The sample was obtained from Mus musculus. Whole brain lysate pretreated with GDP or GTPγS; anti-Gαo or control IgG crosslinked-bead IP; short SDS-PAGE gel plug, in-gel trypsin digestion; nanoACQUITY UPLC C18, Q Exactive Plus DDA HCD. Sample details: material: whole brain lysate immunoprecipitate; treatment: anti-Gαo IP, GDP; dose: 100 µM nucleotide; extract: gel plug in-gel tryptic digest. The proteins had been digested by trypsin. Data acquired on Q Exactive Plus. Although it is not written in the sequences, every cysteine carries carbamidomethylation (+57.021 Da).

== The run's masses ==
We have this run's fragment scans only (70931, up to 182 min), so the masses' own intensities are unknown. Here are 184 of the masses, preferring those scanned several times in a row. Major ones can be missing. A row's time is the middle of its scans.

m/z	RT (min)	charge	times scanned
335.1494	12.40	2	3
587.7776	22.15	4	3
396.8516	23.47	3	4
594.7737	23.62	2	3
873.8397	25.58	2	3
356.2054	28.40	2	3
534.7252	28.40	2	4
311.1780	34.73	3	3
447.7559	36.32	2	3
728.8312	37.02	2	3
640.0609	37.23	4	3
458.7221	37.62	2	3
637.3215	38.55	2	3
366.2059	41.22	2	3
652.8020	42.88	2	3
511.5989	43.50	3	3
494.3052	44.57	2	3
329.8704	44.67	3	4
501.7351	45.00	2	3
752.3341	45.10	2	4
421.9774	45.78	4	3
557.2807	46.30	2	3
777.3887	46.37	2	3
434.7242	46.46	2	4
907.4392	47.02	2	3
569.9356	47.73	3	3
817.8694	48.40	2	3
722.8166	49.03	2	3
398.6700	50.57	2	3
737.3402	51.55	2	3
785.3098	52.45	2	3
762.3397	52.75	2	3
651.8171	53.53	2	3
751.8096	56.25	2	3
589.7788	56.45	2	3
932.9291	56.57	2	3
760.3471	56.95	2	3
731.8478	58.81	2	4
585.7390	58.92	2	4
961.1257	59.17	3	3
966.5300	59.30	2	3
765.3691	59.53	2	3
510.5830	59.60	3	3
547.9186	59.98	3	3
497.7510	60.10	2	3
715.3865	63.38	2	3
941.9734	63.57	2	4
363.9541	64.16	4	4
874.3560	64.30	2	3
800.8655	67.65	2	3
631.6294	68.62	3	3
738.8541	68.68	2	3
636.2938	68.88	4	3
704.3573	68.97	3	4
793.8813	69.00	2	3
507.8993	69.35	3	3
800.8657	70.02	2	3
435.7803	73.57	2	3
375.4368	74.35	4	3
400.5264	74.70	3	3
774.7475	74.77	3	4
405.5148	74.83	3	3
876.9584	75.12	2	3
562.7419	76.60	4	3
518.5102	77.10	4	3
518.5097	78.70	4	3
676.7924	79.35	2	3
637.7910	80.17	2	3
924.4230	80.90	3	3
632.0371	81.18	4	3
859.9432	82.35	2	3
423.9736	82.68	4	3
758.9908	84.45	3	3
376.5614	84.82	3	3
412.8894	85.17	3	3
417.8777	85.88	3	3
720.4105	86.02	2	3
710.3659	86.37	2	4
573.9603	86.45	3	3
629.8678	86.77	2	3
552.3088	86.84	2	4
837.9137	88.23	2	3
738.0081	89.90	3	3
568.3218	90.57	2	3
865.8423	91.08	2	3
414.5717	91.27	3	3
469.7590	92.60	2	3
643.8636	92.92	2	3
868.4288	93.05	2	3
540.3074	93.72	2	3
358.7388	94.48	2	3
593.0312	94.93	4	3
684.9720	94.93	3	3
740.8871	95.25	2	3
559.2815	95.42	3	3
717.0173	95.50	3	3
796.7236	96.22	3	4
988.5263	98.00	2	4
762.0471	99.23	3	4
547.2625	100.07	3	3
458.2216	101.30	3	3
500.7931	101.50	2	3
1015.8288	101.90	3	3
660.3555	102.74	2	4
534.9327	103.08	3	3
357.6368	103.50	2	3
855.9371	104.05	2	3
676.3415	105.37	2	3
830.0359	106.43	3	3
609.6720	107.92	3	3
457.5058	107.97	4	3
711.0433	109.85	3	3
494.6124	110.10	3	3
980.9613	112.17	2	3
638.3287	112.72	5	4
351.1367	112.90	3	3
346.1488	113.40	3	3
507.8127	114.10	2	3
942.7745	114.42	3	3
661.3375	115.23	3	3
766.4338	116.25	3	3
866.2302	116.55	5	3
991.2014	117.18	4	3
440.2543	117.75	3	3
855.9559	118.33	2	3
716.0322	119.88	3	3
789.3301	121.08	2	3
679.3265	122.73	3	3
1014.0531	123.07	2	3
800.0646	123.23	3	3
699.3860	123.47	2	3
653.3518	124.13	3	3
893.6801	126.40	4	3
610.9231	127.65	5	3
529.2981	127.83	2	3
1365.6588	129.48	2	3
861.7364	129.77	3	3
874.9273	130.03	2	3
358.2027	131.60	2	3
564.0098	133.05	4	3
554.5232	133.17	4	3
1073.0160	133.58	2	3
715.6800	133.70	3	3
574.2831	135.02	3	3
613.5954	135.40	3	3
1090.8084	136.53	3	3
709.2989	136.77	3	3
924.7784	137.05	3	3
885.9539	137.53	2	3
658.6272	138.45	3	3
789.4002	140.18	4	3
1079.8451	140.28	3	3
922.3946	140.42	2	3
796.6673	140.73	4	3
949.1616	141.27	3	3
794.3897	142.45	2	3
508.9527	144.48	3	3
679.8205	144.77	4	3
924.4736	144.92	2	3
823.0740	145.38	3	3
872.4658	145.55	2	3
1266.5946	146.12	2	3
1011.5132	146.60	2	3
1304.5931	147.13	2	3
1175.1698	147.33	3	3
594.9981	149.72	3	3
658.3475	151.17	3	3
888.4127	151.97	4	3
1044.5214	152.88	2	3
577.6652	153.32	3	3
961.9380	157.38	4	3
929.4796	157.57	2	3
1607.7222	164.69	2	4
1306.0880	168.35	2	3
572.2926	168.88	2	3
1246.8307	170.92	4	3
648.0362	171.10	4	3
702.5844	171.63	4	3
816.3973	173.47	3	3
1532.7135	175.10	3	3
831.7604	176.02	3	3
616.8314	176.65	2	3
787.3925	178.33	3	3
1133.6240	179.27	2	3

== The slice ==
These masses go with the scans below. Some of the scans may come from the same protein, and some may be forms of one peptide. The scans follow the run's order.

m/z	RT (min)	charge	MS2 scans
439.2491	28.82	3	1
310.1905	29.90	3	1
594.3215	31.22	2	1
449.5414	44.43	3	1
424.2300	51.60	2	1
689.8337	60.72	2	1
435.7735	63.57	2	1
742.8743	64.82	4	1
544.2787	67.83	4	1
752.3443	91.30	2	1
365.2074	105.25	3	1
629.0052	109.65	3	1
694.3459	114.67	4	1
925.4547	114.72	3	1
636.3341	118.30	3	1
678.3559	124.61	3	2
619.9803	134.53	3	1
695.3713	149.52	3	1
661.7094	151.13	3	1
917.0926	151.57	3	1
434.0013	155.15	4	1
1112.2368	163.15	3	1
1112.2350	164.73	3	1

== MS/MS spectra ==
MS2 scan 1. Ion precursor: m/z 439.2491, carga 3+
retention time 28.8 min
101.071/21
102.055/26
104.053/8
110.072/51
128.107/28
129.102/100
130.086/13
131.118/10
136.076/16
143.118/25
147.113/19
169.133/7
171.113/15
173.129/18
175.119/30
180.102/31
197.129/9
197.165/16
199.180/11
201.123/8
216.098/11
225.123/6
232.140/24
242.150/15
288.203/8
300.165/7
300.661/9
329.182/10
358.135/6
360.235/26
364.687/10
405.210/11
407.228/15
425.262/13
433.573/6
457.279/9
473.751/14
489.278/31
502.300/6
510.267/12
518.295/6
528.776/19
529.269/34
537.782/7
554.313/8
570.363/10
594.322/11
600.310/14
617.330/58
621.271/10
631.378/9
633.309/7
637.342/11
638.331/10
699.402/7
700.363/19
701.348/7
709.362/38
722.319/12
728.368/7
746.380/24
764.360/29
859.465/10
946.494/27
Ranking:
1. KLQSLEQEKGR: 0.99
Protein: Neurabin-2 (Ppp1r9b, Q6R891)
Assigned peaks: 617.330 [y5] | 529.269 [y9-NH3²⁺] | 489.278 [y4] | 175.119 [y1] | 946.494 [y8] | 360.235 [y3] | 102.055 [immonium E] | 746.380 [y6] | 232.140 [y2] | 101.071 [immonium Q] | 528.776 [y9-H2O²⁺] | 600.310 [y5-NH3] | 473.751 [y8²⁺] | 594.322 [y10²⁺] | 570.363 [b5] | 859.465 [y7] | 364.687 [y6-H2O²⁺] | 329.182 [LQS internal] | 457.279 [b4] | 300.661 [y5-NH3²⁺] | 300.165 [y5-H2O²⁺] | 699.402 [b6] | 728.368 [y6-H2O] | 537.782 [y9²⁺] | 433.573 [parent-NH3³⁺]

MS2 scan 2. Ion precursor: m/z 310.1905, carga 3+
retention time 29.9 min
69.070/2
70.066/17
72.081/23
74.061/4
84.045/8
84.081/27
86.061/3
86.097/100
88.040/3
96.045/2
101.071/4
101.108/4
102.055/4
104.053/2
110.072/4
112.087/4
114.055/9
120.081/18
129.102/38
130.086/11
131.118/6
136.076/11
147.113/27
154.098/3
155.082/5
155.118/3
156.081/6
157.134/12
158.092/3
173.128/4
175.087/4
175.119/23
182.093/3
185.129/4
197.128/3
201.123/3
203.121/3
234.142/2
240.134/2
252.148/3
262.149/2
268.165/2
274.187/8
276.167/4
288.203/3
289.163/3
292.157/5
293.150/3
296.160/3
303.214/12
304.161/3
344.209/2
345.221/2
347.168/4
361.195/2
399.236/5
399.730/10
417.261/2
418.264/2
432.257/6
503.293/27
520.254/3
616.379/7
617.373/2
Ranking:
1. LQAIAEKR: 0.90
Assigned peaks: 86.097 [immonium L/I] | 84.081 [immonium K-NH3] | 503.293 [y4] | 175.119 [y1] | 303.214 [y2] | 399.730 [y7-NH3²⁺] | 84.045 [immonium E-H2O] | 616.379 [y5] | 432.257 [y3] | 399.236 [y7-H2O²⁺] | 112.087 [immonium R-NH3] | 102.055 [immonium E] | 101.071 [immonium Q] | 101.108 [immonium K] | 296.160 [b3-NH3] | 252.148 [y4²⁺] | 158.092 [y1-NH3] | 344.209 [y6²⁺]

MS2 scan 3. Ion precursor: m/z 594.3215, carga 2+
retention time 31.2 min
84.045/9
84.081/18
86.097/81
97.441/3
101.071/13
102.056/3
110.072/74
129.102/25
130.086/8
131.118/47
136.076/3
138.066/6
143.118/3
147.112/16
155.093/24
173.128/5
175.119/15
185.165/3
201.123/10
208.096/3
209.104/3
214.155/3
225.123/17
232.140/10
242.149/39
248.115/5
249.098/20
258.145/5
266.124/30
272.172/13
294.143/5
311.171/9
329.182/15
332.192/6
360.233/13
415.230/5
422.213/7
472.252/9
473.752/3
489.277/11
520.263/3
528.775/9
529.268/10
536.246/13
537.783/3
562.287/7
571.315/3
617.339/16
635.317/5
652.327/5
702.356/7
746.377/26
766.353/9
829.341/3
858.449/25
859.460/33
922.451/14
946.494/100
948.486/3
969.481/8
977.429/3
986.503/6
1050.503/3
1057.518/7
Against scan 1, this peptide measures about 128.10 Da lighter. Shared peaks include that scan's y3, y4, y5, y6, y7, y8, y8²⁺ and y9²⁺. Moved by the same mass: that scan's b4 to 329.182 (b3 here), b6 to 571.315 (b5 here).
Ranking:
1. LQSLEQEKGR: 0.99
Protein: Neurabin-2 (Ppp1r9b, Q6R891)
Assigned peaks: 946.494 [y8] | 86.097 [immonium L/I] | 242.149 [b2] | 859.460 [y7] | 746.377 [y6] | 84.081 [immonium K-NH3] | 225.123 [b2-NH3] | 617.339 [y5] | 175.119 [y1] | 329.182 [b3] | 360.233 [y3] | 101.071 [immonium Q] | 489.277 [y4] | 201.123 [SL internal] | 232.140 [y2] | 529.268 [y9-NH3²⁺] | 472.252 [y4-NH3] | 311.171 [b3-H2O] | 84.045 [immonium E-H2O] | 528.775 [y9-H2O²⁺] | 1057.518 [y9-NH3] | 258.145 [EK internal] | 173.128 [SL-CO internal] | 571.315 [b5] | 473.752 [y8²⁺] | 537.783 [y9²⁺] | 214.155 [a2] | 102.056 [immonium E]

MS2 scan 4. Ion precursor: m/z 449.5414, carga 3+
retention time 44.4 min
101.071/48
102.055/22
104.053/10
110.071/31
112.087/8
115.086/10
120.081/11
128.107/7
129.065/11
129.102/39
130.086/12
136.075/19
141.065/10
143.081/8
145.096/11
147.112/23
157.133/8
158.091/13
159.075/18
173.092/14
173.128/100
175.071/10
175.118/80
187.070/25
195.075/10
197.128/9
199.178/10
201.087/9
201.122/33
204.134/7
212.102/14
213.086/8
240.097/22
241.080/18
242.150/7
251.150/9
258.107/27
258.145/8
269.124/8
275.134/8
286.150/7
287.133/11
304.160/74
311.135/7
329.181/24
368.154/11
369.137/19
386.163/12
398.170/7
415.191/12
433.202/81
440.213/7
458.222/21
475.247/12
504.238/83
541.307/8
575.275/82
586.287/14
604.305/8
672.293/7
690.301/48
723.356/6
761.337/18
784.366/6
Ranking:
1. SLQEQADAAEER: 0.90
Protein: Tropomyosin 1, alpha (Tpm1, E9Q455)
Assigned peaks: 173.128 [a2] | 504.238 [y4] | 575.275 [y5] | 433.202 [y3] | 175.118 [y1] | 304.160 [y2] | 690.301 [y6] | 101.071 [immonium Q] | 201.122 [b2] | 258.107 [QE internal] | 187.070 [AD internal] | 329.181 [b3] | 102.055 [immonium E] | 240.097 [QE-H2O internal] | 458.222 [b4] | 159.075 [AD-CO internal] | 761.337 [y7] | 173.092 [AE-CO internal] | 158.091 [y1-NH3] | 415.191 [y3-H2O] | 386.163 [QEQ internal] | 287.133 [y2-NH3] | 368.154 [QEQ-H2O internal] | 115.086 [AA-CO internal] | 201.087 [AE internal] | 112.087 [immonium R-NH3] | 143.081 [AA internal] | 286.150 [y2-H2O] | 440.213 [b4-H2O] | 242.150 [LQ internal] | 672.293 [y6-H2O]

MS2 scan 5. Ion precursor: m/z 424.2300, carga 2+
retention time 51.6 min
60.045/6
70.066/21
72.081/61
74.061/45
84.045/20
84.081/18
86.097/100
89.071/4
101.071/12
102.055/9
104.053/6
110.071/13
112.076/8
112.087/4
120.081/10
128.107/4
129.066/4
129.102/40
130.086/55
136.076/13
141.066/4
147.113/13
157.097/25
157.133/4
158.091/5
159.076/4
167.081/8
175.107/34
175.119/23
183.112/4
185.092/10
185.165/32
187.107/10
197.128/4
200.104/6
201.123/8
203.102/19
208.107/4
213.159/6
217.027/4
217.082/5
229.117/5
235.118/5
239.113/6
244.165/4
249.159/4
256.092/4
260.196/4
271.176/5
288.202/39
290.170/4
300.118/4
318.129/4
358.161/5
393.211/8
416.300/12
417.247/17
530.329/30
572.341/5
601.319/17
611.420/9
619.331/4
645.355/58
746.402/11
Ranking:
1. TTDLEIR: 0.99
Protein: Catenin delta-2 (Ctnnd2, O35927)
Assigned peaks: 86.097 [immonium L/I] | 645.355 [y5] | 74.061 [a1] | 288.202 [y2] | 175.107 [a2] | 530.329 [y4] | 175.119 [y1] | 84.045 [immonium E-H2O] | 203.102 [b2] | 417.247 [y3] | 746.402 [y6] | 185.092 [b2-H2O] | 102.055 [immonium E] | 201.123 [DL-CO internal] | 358.161 [DLE internal] | 158.091 [y1-NH3] | 229.117 [DL internal] | 271.176 [y2-NH3] | 217.082 [TD internal] | 300.118 [b3-H2O] | 318.129 [b3] | 112.087 [immonium R-NH3]

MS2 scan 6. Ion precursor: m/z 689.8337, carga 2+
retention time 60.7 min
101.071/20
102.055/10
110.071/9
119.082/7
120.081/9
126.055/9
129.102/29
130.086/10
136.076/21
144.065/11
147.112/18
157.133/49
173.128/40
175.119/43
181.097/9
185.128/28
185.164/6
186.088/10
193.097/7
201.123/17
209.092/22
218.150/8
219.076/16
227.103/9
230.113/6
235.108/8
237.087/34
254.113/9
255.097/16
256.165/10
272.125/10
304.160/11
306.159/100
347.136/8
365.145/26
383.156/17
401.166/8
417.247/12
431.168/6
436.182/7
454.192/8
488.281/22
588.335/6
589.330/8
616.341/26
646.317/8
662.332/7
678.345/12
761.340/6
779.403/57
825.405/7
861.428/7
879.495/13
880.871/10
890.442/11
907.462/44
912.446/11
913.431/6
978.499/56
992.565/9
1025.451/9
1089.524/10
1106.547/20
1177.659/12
Ranking:
1. (ac)-ETQAQYQALER: 0.75
Protein: Neurabin-2 (Ppp1r9b, Q6R891), if the peptide is right
Assigned peaks: 779.403 [y6] | 978.499 [y8] | 907.462 [y7] | 175.119 [y1] | 616.341 [y5] | 488.281 [y4] | 136.076 [immonium Y] | 101.071 [immonium Q] | 1106.547 [y9] | 383.156 [b3-H2O] | 255.097 [b2-H2O] | 417.247 [y3] | 144.065 [a1] | 890.442 [y7-NH3] | 304.160 [y2] | 102.055 [immonium E] | 1089.524 [y9-NH3] | 454.192 [b4-H2O] | 401.166 [b3]

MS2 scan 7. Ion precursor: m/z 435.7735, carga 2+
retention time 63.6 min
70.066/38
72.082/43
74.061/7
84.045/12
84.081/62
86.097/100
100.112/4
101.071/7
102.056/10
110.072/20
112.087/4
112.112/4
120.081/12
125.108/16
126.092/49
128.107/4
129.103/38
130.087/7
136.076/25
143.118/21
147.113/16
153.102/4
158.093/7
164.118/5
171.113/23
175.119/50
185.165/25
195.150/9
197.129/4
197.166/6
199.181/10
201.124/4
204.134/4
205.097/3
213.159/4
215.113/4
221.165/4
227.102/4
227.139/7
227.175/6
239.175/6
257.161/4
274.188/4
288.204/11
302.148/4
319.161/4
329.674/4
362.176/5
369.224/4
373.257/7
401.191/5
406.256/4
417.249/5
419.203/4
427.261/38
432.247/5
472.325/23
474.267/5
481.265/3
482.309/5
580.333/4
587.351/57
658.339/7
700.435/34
Ranking:
1. (ac)-KLDVVVR: 0.90
Protein: Neurabin-2 (Ppp1r9b, Q6R891)
Assigned peaks: 86.097 [immonium L/I] | 84.081 [immonium K-NH3] | 587.351 [y5] | 175.119 [y1] | 72.082 [immonium V] | 427.261 [parent-NH3²⁺] | 700.435 [y6] | 472.325 [y4] | 171.113 [b1] | 143.118 [a1] | 373.257 [y3] | 158.093 [y1-NH3] | 274.188 [y2] | 257.161 [y2-NH3] | 580.333 [b5-NH3] | 112.087 [immonium R-NH3] | 481.265 [b4-NH3]

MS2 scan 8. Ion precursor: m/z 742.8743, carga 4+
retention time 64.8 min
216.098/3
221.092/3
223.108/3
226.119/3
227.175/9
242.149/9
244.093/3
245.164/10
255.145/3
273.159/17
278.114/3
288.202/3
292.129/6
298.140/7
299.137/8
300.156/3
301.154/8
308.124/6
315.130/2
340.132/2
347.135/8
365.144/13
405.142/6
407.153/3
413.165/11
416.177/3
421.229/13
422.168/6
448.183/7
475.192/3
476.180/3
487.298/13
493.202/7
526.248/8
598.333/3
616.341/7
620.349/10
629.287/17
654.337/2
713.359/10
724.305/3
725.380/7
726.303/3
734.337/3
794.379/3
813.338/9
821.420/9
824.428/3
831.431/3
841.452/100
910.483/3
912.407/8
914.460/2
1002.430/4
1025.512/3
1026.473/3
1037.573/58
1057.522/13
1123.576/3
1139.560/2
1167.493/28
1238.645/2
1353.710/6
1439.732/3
Ranking:
1. NSYGAPAEDIKQNQVSTQPVPQEPSRK: 0.90
Protein: Catenin delta-2 (Ctnnd2, O35927)
Assigned peaks: 841.452 [y7] | 1037.573 [y9] | 629.287 [b12-NH3²⁺] | 421.229 [y7²⁺] | 487.298 [y4] | 365.144 [b3] | 413.165 [PAED internal] | 526.248 [PAEDI internal] | 347.135 [b3-H2O] | 616.341 [y5] | 298.140 [PAE internal] | 493.202 [b5] | 405.142 [b4-NH3] | 1353.710 [y12] | 308.124 [SYG internal] | 292.129 [YGA internal] | 422.168 [b4] | 598.333 [y5-H2O] | 476.180 [b5-NH3] | 226.119 [QP internal] | 824.428 [y7-NH3] | 475.192 [b5-H2O] | 221.092 [YG internal] | 1238.645 [y22²⁺]

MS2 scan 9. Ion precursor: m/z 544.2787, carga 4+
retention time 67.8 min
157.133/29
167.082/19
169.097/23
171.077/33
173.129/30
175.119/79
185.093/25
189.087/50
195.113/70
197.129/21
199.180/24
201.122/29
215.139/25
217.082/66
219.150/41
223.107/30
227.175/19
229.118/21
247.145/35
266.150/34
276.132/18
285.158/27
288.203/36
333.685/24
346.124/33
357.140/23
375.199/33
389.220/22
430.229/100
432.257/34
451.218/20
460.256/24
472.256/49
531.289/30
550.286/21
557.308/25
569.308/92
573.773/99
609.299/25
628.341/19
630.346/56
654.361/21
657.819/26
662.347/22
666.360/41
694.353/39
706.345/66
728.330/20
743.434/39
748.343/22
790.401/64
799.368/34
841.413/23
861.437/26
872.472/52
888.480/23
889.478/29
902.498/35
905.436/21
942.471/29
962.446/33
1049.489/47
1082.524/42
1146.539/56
Ranking:
1. VFQPPPPPPAPSGDGATEKER: 0.99
Protein: Neurabin-2 (Ppp1r9b, Q6R891)
Assigned peaks: 573.773 [y11²⁺] | 569.308 [b5] | 175.119 [y1] | 706.345 [y14²⁺] | 790.401 [y7] | 1146.539 [y11] | 472.256 [b4] | 1049.489 [y10] | 219.150 [a2] | 666.360 [b6] | 247.145 [b2] | 266.150 [PPA internal] | 432.257 [y3] | 375.199 [b3] | 962.446 [y9] | 657.819 [y13²⁺] | 557.308 [PPPPPA internal] | 609.299 [y12²⁺] | 460.256 [PPPPA internal] | 357.140 [PSGD internal] | 662.347 [y5] | 389.220 [PPPP internal] | 905.436 [y8]
Likely interfering peptide: SEELSLPEGK (2+, m/z 544.78): 217.082 [b2] | 346.124 [b3] | 430.229 [y4] | 630.346 [y6] | 743.434 [y7] | 872.472 [y8]

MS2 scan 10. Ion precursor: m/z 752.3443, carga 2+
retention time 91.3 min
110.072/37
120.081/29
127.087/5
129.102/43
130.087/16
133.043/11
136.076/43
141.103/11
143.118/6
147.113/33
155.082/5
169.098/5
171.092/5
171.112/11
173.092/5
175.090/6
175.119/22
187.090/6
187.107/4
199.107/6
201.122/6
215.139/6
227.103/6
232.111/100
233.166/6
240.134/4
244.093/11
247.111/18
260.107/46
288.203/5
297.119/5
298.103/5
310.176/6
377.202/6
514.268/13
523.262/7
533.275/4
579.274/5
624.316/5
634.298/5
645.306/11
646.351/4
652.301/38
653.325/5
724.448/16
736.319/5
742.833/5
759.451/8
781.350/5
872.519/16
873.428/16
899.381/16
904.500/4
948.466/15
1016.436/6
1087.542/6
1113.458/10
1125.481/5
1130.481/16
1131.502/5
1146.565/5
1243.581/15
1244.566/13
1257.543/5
Ranking: no reliable match

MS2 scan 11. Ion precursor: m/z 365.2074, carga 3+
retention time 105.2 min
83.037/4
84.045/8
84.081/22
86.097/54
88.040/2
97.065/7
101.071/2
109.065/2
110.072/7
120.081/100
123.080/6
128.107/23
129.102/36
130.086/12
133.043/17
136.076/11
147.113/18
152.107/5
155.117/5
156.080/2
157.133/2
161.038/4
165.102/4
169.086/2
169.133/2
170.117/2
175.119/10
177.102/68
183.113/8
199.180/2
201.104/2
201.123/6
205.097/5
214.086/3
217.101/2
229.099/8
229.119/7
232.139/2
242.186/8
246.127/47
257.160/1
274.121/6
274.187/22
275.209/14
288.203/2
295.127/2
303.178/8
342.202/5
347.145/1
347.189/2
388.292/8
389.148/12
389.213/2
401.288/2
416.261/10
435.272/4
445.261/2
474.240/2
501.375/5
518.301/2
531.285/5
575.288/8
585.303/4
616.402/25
Ranking:
1. GFCIDILKK: 0.99
Protein: Glutamate receptor ionotropic, NMDA 2B (Grin2b, Q01097) (or a close relative)
Assigned peaks: 120.081 [immonium F] | 177.102 [a2] | 86.097 [immonium L/I] | 246.127 [CI-CO internal] | 129.102 [y1-H2O] | 616.402 [y5] | 84.081 [immonium K-NH3] | 147.113 [y1] | 133.043 [immonium C(cam)] | 275.209 [y2] | 130.086 [y1-NH3] | 389.148 [CID internal] | 388.292 [y3] | 242.186 [LK internal] | 229.119 [ID internal] | 274.121 [CI internal] | 201.123 [ID-CO internal] | 342.202 [IDI internal] | 501.375 [y4] | 205.097 [b2] | 445.261 [y7²⁺] | 88.040 [immonium D]

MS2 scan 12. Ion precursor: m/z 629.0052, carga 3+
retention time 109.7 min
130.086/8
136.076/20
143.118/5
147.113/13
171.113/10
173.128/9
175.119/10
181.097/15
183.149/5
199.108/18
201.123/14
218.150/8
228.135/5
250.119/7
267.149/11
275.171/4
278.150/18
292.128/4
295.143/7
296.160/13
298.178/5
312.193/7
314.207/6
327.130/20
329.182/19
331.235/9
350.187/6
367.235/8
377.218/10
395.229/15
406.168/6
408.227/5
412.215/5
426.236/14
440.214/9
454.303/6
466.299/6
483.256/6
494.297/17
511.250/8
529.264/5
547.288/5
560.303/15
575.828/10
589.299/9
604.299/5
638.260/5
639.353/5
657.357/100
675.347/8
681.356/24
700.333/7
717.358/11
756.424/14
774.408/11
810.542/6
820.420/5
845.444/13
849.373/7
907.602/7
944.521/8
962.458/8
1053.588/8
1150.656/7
Ranking: no reliable match

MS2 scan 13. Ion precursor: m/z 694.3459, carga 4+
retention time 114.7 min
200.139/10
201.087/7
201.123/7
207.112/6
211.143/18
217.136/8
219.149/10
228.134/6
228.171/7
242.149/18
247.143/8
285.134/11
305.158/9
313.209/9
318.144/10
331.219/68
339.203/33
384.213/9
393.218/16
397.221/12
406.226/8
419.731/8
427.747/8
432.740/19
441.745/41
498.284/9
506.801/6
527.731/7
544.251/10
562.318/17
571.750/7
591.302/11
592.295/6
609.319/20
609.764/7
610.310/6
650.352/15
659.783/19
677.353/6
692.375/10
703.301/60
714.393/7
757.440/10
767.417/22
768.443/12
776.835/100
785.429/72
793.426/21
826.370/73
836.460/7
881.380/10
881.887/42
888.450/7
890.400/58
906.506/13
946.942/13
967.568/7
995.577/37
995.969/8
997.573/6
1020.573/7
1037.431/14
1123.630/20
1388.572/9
Ranking:
1. KIHFSTAPIQVFSTYSNEDYDRR: 0.99
Protein: Neurabin-2 (Ppp1r9b, Q6R891)
Assigned peaks: 776.835 [y12²⁺] | 826.370 [y13²⁺] | 785.429 [b7] | 331.219 [y2] | 703.301 [y11²⁺] | 890.400 [y14²⁺] | 881.887 [y14-NH3²⁺] | 441.745 [b8²⁺] | 339.203 [PIQ internal] | 767.417 [b7-H2O] | 1123.630 [b10] | 659.783 [y10²⁺] | 432.740 [b8-H2O²⁺] | 211.143 [PI internal] | 242.149 [IQ internal] | 562.318 [b10²⁺] | 393.218 [b7²⁺] | 1037.431 [y8-NH3] | 946.942 [y15²⁺] | 591.302 [y4-H2O] | 285.134 [y6³⁺] | 757.440 [a7] | 219.149 [VF-CO internal] | 200.139 [QV-CO internal] | 498.284 [b9²⁺] | 313.209 [y2-H2O] | 305.158 [y4²⁺] | 384.213 [b7-H2O²⁺] | 1388.572 [y11-NH3] | 247.143 [VF internal] | 714.393 [b6] | 527.731 [y8²⁺] | 228.134 [QV internal]

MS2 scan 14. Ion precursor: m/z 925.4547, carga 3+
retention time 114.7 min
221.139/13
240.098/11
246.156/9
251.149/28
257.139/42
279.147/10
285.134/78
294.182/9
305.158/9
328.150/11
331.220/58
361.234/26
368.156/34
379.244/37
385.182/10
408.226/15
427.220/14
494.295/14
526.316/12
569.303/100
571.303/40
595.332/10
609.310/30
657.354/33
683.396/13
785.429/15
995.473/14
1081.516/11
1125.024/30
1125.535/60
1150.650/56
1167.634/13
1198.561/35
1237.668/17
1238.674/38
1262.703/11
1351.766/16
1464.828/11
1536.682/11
Same neutral mass as scan 13, at another charge and at about the same time. Shared peaks include scan 13's b7, y2 and y4²⁺.
Ranking:
1. KIHFSTAPIQVFSTYSNEDYDRR: 0.90
Protein: Neurabin-2 (Ppp1r9b, Q6R891)
Assigned peaks: 1125.535 [y19²⁺ M+1] | 331.220 [y2] | 379.244 [b3] | 1198.561 [y20²⁺] | 609.310 [y4] | 1125.024 [y19²⁺] | 361.234 [b3-H2O] | 785.429 [b7] | 995.473 [y16²⁺] | 526.316 [b4] | 1081.516 [y18²⁺] | 595.332 [b5-H2O] | 305.158 [y4²⁺]

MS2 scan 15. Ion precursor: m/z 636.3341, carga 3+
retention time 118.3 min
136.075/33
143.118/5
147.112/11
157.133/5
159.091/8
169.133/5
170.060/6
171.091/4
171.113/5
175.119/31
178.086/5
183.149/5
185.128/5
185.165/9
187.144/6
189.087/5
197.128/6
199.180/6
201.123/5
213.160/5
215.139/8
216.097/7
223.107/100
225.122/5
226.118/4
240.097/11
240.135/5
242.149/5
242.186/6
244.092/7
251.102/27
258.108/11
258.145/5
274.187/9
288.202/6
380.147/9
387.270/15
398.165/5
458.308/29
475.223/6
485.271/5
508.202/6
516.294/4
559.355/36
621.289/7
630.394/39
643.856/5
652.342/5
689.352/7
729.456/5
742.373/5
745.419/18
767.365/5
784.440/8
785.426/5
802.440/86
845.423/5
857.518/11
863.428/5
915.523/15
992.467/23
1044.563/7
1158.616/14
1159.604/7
Ranking:
1. SYEQLKNELGDATAIVR: 0.99
Protein: Advillin (Avil, O88398)
Assigned peaks: 223.107 [a2] | 802.440 [y8] | 630.394 [y6] | 559.355 [y5] | 136.075 [immonium Y] | 175.119 [y1] | 458.308 [y4] | 251.102 [b2] | 992.467 [b8] | 745.419 [y7] | 387.270 [y3] | 915.523 [y9] | 1158.616 [y11] | 240.097 [EQ-H2O internal] | 258.108 [EQ internal] | 274.187 [y2] | 185.165 [IV-CO internal] | 380.147 [b3] | 621.289 [b5] | 216.097 [NE-CO internal] | 1044.563 [y10] | 244.092 [NE internal] | 508.202 [b4] | 242.186 [LK internal] | 171.113 [LG internal] | 143.118 [LG-CO internal] | 185.128 [AI internal] | 845.423 [b7-H2O] | 157.133 [AI-CO internal] | 213.160 [IV internal] | 863.428 [b7] | 485.271 [LKNE internal] | 643.856 [y12²⁺] | 242.149 [QL internal]

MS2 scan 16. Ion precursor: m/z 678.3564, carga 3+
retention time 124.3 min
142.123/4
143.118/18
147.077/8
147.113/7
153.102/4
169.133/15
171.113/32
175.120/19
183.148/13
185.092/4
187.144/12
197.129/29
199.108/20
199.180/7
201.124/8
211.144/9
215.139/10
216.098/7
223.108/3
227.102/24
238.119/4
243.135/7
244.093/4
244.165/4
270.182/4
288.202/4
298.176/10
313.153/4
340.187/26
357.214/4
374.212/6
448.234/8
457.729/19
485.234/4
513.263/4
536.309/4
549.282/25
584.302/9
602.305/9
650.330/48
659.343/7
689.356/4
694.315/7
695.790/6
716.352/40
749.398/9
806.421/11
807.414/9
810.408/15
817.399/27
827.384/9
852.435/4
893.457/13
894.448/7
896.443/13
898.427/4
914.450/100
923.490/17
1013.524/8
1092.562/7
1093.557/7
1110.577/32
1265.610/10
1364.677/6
Ranking:
1. GIVN(deam)GAAPELPVPTGGPMAGAR: 0.95
Protein: V-type proton ATPase subunit B, brain isoform (Atp6v1b2, P62814)
Assigned peaks: 914.450 [y10] | 716.352 [y8] | 1110.577 [y12] | 171.113 [b2] | 197.129 [PV internal] | 817.399 [y9] | 340.187 [PEL internal] | 227.102 [PE internal] | 199.108 [PT internal] | 457.729 [y10²⁺] | 175.120 [y1] | 143.118 [a2] | 923.490 [b10] | 169.133 [PV-CO internal] | 810.408 [b9] | 896.443 [y10-H2O] | 183.148 [LP-CO internal] | 215.139 [EL-CO internal] | 298.176 [VPT internal] | 584.302 [b7] | 602.305 [y6] | 211.144 [LP internal] | 1013.524 [y11] | 659.343 [y21³⁺] | 243.135 [EL internal] | 216.098 [TGG internal] | 1093.557 [y12-NH3] | 1092.562 [y12-H2O] | 374.212 [y4] | 244.093 [N(deam)GA internal] | 270.182 [b3] | 536.309 [PELPV internal] | 513.263 [b6] | 313.153 [PTGG internal] | 153.102 [b2-H2O]

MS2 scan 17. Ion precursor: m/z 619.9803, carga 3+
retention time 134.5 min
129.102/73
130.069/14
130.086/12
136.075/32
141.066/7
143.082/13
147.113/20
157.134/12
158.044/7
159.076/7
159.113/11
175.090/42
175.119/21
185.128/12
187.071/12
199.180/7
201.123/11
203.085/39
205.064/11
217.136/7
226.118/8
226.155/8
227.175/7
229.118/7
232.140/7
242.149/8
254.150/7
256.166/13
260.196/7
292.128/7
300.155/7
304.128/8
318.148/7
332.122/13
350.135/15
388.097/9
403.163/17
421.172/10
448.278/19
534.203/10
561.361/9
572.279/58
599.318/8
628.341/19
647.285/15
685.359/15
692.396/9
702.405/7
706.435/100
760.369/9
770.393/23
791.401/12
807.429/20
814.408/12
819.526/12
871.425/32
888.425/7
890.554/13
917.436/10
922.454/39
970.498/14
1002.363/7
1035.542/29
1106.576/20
Ranking:
1. MLCEILQVGELPNEGR: 0.99
Protein: Engulfment and cell motility protein 2 (Elmo2, Q8BHL5)
Assigned peaks: 572.279 [y5] | 871.425 [y8] | 175.119 [y1] | 647.285 [b5] | 685.359 [y6] | 970.498 [y9] | 814.408 [y7] | 534.203 [b4] | 760.369 [b6] | 217.136 [a2] | 232.140 [y2] | 888.425 [b7]

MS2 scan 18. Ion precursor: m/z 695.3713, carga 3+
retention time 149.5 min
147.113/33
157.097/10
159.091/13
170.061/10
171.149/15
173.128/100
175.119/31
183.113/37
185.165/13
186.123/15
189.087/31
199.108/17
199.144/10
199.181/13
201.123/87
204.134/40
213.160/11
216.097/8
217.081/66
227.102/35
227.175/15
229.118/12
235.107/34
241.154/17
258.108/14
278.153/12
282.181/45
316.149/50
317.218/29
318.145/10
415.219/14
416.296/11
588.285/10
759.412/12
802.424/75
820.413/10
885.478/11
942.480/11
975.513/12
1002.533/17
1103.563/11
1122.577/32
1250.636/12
Ranking: unassigned

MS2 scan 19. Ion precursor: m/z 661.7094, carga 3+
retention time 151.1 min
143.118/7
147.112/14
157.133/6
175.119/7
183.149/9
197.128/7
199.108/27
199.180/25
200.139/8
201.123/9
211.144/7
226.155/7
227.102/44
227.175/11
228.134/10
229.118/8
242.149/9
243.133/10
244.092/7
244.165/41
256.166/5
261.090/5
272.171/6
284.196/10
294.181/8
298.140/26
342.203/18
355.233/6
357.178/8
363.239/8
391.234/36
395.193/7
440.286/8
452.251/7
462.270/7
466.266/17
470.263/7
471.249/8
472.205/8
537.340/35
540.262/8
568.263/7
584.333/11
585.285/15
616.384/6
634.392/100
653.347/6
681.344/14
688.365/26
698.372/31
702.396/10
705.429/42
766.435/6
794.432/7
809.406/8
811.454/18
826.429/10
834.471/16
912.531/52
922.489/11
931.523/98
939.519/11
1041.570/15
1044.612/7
Ranking:
1. LLDLENIQIPEAPPPVPK: 0.99
Protein: Engulfment and cell motility protein 2 (Elmo2, Q8BHL5)
Assigned peaks: 634.392 [y6] | 931.523 [y9] | 227.102 [PE internal] | 705.429 [y7] | 244.165 [y2] | 391.234 [PPPV internal] | 537.340 [y5] | 698.372 [b6] | 199.108 [PE-CO internal] | 298.140 [PEA internal] | 199.180 [a2] | 811.454 [b7] | 342.203 [b3] | 466.266 [y9²⁺] | 834.471 [y8] | 681.344 [b6-NH3] | 147.112 [y1] | 939.519 [b8] | 227.175 [b2] | 922.489 [b8-NH3] | 584.333 [b5] | 228.134 [NI internal] | 243.133 [LE internal] | 201.123 [LD-CO internal] | 242.149 [IQ internal] | 183.149 [IP-CO internal] | 200.139 [NI-CO internal] | 472.205 [DLEN internal] | 294.181 [PPV internal] | 357.178 [LEN internal] | 440.286 [y4] | 229.118 [LD internal] | 244.092 [EN internal] | 395.193 [PEAP internal] | 470.263 [LENI internal] | 197.128 [PV internal] | 211.144 [IP internal] | 226.155 [y2-H2O] | 794.432 [b7-NH3] | 1044.612 [y10] | 355.233 [IQI internal]

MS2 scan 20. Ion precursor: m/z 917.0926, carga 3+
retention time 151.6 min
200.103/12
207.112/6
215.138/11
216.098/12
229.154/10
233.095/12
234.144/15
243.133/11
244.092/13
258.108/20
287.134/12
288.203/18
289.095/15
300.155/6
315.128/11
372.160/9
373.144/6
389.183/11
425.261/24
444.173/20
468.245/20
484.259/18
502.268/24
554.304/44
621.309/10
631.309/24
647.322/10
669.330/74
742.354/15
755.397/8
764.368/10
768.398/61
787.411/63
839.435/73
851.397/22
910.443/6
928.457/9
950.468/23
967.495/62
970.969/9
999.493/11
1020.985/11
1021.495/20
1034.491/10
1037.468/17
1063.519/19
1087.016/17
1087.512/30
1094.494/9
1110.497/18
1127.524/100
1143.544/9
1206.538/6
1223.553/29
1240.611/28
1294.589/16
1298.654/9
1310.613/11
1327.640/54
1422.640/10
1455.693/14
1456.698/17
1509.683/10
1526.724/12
Ranking:
1. MEKLEGYWGEAQSLCQAVDEHLR: 0.99
Protein: Neurabin-2 (Ppp1r9b, Q6R891)
Assigned peaks: 1127.524 [y9] | 669.330 [y5] | 839.435 [y7] | 967.495 [y8] | 768.398 [y6] | 1327.640 [y11] | 554.304 [y4] | 1223.553 [b10] | 1240.611 [y10] | 502.268 [b4] | 425.261 [y3] | 631.309 [b5] | 950.468 [y8-NH3] | 851.397 [b7] | 258.108 [GEA internal] | 1110.497 [y9-NH3] | 288.203 [y2] | 1037.468 [b8] | 1294.589 [b11] | 289.095 [CQ internal] | 1455.693 [y12] | 287.134 [AQS internal] | 200.103 [AQ internal] | 1526.724 [y13] | 233.095 [a2] | 216.098 [QS internal] | 243.133 [LE internal] | 389.183 [b3] | 1310.613 [y11-NH3] | 215.138 [LE-CO internal] | 1509.683 [b13] | 1422.640 [b12] | 1094.494 [b9] | 372.160 [b3-NH3] | 300.155 [LEG internal]
Likely interfering peptide: AYHEQLSVAEITNACFEPANQMVK (3+, m/z 917.43): 742.354 [b6] | 787.411 [y7] | 999.493 [b9] | 1063.519 [y9] | 1456.698 [b13]

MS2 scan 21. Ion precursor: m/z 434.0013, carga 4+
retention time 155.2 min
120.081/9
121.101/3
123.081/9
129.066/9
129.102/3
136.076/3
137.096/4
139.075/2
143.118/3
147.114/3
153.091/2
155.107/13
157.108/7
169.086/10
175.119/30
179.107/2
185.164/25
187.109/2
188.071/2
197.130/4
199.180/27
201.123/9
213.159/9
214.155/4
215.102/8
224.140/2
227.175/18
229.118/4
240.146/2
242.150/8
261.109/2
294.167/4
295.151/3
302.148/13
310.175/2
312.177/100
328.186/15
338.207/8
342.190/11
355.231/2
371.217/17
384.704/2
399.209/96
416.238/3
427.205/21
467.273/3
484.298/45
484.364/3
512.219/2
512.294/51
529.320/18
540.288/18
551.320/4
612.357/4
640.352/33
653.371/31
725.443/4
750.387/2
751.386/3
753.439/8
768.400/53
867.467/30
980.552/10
Ranking:
1. RQGGIQLLVDLLDHR: 0.99
Protein: Catenin delta-2 (Ctnnd2, O35927)
Assigned peaks: 312.177 [y2] | 399.209 [b4] | 768.400 [y6] | 512.294 [b5] | 484.298 [a5] | 640.352 [b6] | 653.371 [y5] | 867.467 [y7] | 175.119 [y1] | 199.180 [LL-CO internal] | 185.164 [LV-CO internal] | 427.205 [y3] | 227.175 [LL internal] | 540.288 [y4] | 371.217 [a4] | 328.186 [LVD internal] | 342.190 [b3] | 980.552 [y8] | 201.123 [DL-CO internal] | 213.159 [LV internal] | 753.439 [b7] | 215.102 [VD internal] | 242.150 [IQ internal] | 157.108 [y1-H2O] | 214.155 [IQ-CO internal] | 725.443 [a7] | 612.357 [a6] | 294.167 [y2-H2O] | 229.118 [DL internal] | 295.151 [y2-NH3] | 384.704 [y6²⁺] | 355.231 [IQL internal] | 750.387 [y6-H2O] | 187.109 [VD-CO internal]

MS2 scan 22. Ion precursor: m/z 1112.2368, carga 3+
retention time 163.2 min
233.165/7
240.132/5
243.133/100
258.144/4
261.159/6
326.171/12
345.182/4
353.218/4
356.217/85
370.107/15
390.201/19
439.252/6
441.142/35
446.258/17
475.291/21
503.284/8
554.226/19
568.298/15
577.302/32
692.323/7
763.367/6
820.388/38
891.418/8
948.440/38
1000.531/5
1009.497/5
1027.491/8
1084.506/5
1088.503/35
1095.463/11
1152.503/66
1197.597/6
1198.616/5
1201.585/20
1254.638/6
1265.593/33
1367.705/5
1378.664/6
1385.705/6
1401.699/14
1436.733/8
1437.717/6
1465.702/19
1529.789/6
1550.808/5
Ranking:
1. LELFPVELEKDSEGLGISIIGM(ox)GAGADMGLEK: 0.99
Protein: Neurabin-2 (Ppp1r9b, Q6R891)
Assigned peaks: 243.133 [b2] | 356.217 [b3] | 1152.503 [y12] | 948.440 [y10] | 820.388 [y8] | 1088.503 [y12-CH4SO] | 1265.593 [y13] | 577.302 [y5] | 475.291 [a4] | 1201.585 [y13-CH4SO] | 1465.702 [y15] | 390.201 [ELF internal] | 446.258 [y4] | 568.298 [PVELE internal] | 1401.699 [y15-CH4SO] | 326.171 [PVE internal] | 1095.463 [y11] | 503.284 [b4] | 891.418 [y9] | 692.323 [y6] | 233.165 [LF-CO internal] | 1197.597 [y24²⁺] | 1378.664 [y14] | 439.252 [PVEL internal] | 261.159 [LF internal] | 1529.789 [b13] | 763.367 [y7] | 258.144 [y2-H2O]

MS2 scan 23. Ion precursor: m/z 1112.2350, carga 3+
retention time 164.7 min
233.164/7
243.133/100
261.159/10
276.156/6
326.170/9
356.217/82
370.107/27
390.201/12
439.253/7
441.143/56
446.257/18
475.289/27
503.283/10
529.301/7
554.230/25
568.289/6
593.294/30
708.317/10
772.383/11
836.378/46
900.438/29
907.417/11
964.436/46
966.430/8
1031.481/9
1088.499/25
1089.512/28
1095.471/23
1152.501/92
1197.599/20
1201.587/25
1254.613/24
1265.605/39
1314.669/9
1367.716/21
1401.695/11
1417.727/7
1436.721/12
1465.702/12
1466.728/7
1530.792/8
Same precursor as scan 22, but 2 min later. A modification may sit on another residue here, which would move the fragments between the two sites. Shared peaks include that scan's b2, b3, b4, y4, y11, y12, y13 and y15.
Ranking:
1. LELFPVELEKDSEGLGISIIGMGAGADM(ox)GLEK: 0.90
Protein: Neurabin-2 (Ppp1r9b, Q6R891)
Assigned peaks: 243.133 [b2] | 1152.501 [y12] | 356.217 [b3] | 836.378 [y8] | 964.436 [y10] | 1265.605 [y13] | 593.294 [y5] | 900.438 [y10-CH4SO] | 1089.512 [y12-CH4SO M+1] | 475.289 [a4] | 1088.499 [y12-CH4SO] | 1201.587 [y13-CH4SO] | 1095.471 [y11] | 446.257 [y4] | 1465.702 [y15] | 1436.721 [b28-NH3²⁺] | 390.201 [ELF internal] | 1401.695 [y15-CH4SO] | 907.417 [y9] | 772.383 [y8-CH4SO] | 503.283 [b4] | 261.159 [LF internal] | 708.317 [y6] | 1314.669 [y14-CH4SO] | 326.170 [PVE internal] | 1031.481 [y11-CH4SO] | 233.164 [LF-CO internal] | 439.253 [PVEL internal] | 529.301 [y5-CH4SO] | 276.156 [y2]

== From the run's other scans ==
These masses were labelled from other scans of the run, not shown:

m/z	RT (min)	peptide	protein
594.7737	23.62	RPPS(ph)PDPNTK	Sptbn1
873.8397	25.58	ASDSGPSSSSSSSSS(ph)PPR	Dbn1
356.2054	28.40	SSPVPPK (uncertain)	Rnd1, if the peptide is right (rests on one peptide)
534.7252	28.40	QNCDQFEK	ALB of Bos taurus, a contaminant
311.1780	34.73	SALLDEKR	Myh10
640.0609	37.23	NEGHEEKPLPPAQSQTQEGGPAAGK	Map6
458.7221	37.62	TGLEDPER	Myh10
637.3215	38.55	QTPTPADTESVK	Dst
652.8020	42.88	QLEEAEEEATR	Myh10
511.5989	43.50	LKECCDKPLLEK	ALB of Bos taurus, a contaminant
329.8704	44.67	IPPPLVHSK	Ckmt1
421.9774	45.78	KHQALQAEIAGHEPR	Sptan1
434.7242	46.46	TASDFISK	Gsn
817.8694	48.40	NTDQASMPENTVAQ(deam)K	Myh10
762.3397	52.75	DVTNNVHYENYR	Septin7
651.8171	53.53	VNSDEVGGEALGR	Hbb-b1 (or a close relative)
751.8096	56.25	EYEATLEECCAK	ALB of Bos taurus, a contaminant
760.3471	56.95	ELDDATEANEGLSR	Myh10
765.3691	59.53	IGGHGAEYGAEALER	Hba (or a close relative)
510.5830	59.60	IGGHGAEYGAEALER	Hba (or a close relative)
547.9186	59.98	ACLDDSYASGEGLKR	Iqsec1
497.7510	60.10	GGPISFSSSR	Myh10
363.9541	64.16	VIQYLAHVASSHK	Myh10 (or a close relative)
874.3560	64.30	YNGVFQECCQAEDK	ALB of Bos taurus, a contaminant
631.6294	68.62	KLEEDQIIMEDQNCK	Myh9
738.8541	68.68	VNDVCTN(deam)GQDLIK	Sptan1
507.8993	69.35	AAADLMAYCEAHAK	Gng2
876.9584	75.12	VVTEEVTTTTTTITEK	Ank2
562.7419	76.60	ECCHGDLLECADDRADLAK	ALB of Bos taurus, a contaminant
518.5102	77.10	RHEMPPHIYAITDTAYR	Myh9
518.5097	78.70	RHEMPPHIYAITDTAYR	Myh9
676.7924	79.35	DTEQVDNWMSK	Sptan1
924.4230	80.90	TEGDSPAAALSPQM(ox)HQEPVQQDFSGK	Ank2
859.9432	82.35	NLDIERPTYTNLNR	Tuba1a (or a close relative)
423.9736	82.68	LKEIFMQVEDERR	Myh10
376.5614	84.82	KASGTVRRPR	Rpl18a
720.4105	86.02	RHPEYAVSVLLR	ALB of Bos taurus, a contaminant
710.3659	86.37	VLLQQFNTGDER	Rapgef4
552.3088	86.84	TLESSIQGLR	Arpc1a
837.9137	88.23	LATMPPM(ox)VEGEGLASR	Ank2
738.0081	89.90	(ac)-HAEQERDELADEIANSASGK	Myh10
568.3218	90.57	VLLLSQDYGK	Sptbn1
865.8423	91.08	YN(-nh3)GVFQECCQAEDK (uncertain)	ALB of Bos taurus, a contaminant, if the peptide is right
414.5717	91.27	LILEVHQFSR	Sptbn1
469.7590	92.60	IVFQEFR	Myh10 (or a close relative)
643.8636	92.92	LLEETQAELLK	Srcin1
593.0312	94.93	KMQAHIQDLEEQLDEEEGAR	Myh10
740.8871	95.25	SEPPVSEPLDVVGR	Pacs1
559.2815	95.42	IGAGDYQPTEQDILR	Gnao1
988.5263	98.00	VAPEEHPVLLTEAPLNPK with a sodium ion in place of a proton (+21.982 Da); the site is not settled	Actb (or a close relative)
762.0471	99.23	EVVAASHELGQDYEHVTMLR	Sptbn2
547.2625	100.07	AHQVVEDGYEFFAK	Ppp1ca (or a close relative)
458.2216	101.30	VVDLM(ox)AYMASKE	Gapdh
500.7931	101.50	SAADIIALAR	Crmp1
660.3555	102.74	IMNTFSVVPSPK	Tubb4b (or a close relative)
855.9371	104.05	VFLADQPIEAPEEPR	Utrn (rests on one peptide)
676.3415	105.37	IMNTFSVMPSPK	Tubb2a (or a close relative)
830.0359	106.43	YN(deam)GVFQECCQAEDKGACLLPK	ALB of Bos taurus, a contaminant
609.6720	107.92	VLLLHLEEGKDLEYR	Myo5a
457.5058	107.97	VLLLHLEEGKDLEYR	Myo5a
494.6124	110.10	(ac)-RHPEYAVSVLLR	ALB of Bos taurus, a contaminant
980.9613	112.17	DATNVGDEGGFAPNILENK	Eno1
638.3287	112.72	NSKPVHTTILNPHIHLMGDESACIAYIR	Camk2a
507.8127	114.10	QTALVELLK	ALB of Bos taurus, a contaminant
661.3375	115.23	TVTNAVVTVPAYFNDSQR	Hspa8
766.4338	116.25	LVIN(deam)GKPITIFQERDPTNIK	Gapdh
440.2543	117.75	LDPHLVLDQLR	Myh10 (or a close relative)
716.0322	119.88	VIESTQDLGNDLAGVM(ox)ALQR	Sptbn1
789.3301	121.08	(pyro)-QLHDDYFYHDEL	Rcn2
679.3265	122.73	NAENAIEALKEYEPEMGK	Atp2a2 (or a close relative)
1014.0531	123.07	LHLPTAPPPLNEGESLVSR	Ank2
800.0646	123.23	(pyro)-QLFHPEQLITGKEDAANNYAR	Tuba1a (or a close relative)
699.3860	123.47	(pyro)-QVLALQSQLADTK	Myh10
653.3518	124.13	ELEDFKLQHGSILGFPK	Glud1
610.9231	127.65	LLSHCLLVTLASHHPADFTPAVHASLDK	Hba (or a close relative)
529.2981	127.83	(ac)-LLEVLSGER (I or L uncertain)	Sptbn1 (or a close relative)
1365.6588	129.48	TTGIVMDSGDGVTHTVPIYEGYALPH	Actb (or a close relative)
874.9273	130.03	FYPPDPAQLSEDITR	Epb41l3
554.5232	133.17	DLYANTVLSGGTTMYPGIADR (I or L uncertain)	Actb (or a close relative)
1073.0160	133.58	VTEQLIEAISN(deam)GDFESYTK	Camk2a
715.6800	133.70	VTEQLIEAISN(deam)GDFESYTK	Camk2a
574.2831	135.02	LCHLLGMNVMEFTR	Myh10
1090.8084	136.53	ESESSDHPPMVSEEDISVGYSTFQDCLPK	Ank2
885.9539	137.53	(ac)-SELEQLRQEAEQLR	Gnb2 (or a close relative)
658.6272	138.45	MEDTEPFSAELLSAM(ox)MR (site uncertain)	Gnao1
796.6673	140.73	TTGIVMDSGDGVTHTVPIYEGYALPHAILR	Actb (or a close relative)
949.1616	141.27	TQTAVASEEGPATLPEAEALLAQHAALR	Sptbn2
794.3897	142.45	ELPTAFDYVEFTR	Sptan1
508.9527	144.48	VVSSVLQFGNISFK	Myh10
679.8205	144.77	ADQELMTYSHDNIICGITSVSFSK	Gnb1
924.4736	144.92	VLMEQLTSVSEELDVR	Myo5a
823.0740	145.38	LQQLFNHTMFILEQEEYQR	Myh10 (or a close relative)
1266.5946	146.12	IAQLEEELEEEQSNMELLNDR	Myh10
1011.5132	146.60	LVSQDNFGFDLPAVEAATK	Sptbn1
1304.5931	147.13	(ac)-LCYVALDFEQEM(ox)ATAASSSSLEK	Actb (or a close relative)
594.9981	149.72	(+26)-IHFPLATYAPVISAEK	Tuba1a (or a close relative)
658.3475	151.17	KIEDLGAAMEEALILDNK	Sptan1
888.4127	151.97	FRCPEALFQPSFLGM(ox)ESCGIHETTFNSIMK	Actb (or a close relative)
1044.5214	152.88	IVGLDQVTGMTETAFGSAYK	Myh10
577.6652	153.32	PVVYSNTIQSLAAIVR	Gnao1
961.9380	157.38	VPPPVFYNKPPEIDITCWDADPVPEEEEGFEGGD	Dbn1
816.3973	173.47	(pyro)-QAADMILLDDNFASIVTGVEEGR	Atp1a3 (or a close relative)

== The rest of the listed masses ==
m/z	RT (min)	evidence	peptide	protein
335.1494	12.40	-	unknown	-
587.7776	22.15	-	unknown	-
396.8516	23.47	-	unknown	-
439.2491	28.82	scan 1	KLQSLEQEKGR	Ppp1r9b
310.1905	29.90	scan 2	LQAIAEKR	-
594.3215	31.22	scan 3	LQSLEQEKGR	Ppp1r9b
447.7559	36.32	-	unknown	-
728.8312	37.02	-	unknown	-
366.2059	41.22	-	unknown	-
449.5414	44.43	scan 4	SLQEQADAAEER	Tpm1
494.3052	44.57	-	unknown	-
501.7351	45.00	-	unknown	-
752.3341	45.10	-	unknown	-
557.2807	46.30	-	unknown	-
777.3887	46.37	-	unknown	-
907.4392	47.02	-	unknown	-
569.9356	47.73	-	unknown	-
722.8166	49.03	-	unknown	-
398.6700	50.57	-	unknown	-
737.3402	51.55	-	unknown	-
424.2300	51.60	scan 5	TTDLEIR	Ctnnd2
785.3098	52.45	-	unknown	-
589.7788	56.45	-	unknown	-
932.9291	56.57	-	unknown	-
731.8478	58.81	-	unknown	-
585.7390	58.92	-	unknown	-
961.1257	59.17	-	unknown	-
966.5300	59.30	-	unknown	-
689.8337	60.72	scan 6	(ac)-ETQAQYQALER (uncertain)	Ppp1r9b, if the peptide is right
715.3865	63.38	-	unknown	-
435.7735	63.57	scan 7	(ac)-KLDVVVR	Ppp1r9b
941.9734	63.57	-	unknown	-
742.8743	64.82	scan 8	NSYGAPAEDIKQNQVSTQPVPQEPSRK	Ctnnd2
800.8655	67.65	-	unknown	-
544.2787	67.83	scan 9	VFQPPPPPPAPSGDGATEKER	Ppp1r9b
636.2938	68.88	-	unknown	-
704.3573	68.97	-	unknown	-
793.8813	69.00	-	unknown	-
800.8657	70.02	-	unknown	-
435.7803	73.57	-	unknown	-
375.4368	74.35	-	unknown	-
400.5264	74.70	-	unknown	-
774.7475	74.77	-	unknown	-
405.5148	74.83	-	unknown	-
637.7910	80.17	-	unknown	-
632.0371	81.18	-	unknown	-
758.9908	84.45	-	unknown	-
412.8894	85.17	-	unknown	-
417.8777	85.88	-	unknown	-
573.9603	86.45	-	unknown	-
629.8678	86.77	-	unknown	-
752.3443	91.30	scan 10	unknown	-
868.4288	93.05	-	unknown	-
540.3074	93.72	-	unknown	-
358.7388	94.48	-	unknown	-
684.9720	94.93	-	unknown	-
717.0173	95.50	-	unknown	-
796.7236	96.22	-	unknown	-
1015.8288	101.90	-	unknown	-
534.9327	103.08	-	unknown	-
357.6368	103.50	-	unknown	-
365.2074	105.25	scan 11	GFCIDILKK	Grin2b (or a close relative)
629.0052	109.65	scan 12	unknown	-
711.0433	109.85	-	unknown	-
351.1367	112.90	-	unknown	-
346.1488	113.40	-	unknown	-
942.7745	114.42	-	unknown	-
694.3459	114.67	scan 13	KIHFSTAPIQVFSTYSNEDYDRR	Ppp1r9b
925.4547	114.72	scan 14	KIHFSTAPIQVFSTYSNEDYDRR	Ppp1r9b
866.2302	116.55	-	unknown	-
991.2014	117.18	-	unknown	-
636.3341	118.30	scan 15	SYEQLKNELGDATAIVR	Avil
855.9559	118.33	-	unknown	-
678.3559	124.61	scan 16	GIVN(deam)GAAPELPVPTGGPMAGAR	Atp6v1b2
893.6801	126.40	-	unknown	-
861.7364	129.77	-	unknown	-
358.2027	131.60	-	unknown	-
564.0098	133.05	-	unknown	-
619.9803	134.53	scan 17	MLCEILQVGELPNEGR	Elmo2
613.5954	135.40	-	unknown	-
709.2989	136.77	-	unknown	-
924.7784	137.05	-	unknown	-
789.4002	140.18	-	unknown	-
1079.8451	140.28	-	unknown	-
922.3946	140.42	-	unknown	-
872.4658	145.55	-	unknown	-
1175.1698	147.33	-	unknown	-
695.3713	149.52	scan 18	unknown	-
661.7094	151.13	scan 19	LLDLENIQIPEAPPPVPK	Elmo2
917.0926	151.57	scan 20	MEKLEGYWGEAQSLCQAVDEHLR	Ppp1r9b
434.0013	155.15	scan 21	RQGGIQLLVDLLDHR	Ctnnd2
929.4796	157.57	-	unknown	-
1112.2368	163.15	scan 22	LELFPVELEKDSEGLGISIIGM(ox)GAGADMGLEK	Ppp1r9b
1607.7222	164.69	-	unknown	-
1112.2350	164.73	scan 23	LELFPVELEKDSEGLGISIIGMGAGADM(ox)GLEK	Ppp1r9b
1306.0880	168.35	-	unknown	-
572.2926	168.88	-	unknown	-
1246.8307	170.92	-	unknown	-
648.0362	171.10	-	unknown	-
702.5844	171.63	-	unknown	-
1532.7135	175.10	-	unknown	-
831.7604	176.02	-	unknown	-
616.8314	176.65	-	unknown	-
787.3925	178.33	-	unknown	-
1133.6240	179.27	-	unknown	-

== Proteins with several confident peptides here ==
- Scans 1, 3, 7, 9, 13, 14, 20, 22 and 23: 7 peptides of Neurabin-2 (Ppp1r9b, Q6R891). These scans cover residues 182-188, 250-270, 448-470, 492-523, 691-701 and 720-742 of its 817 residues. Scan 6 may belong here too.
- Scans 5, 8 and 21: 3 peptides of Catenin delta-2 (Ctnnd2, O35927). These scans cover residues 587-601, 645-651 and 1148-1174 of its 1247 residues.
- Scans 17 and 19: 2 peptides of Engulfment and cell motility protein 2 (Elmo2, Q8BHL5). These scans cover residues 428-443 and 703-720 of its 732 residues.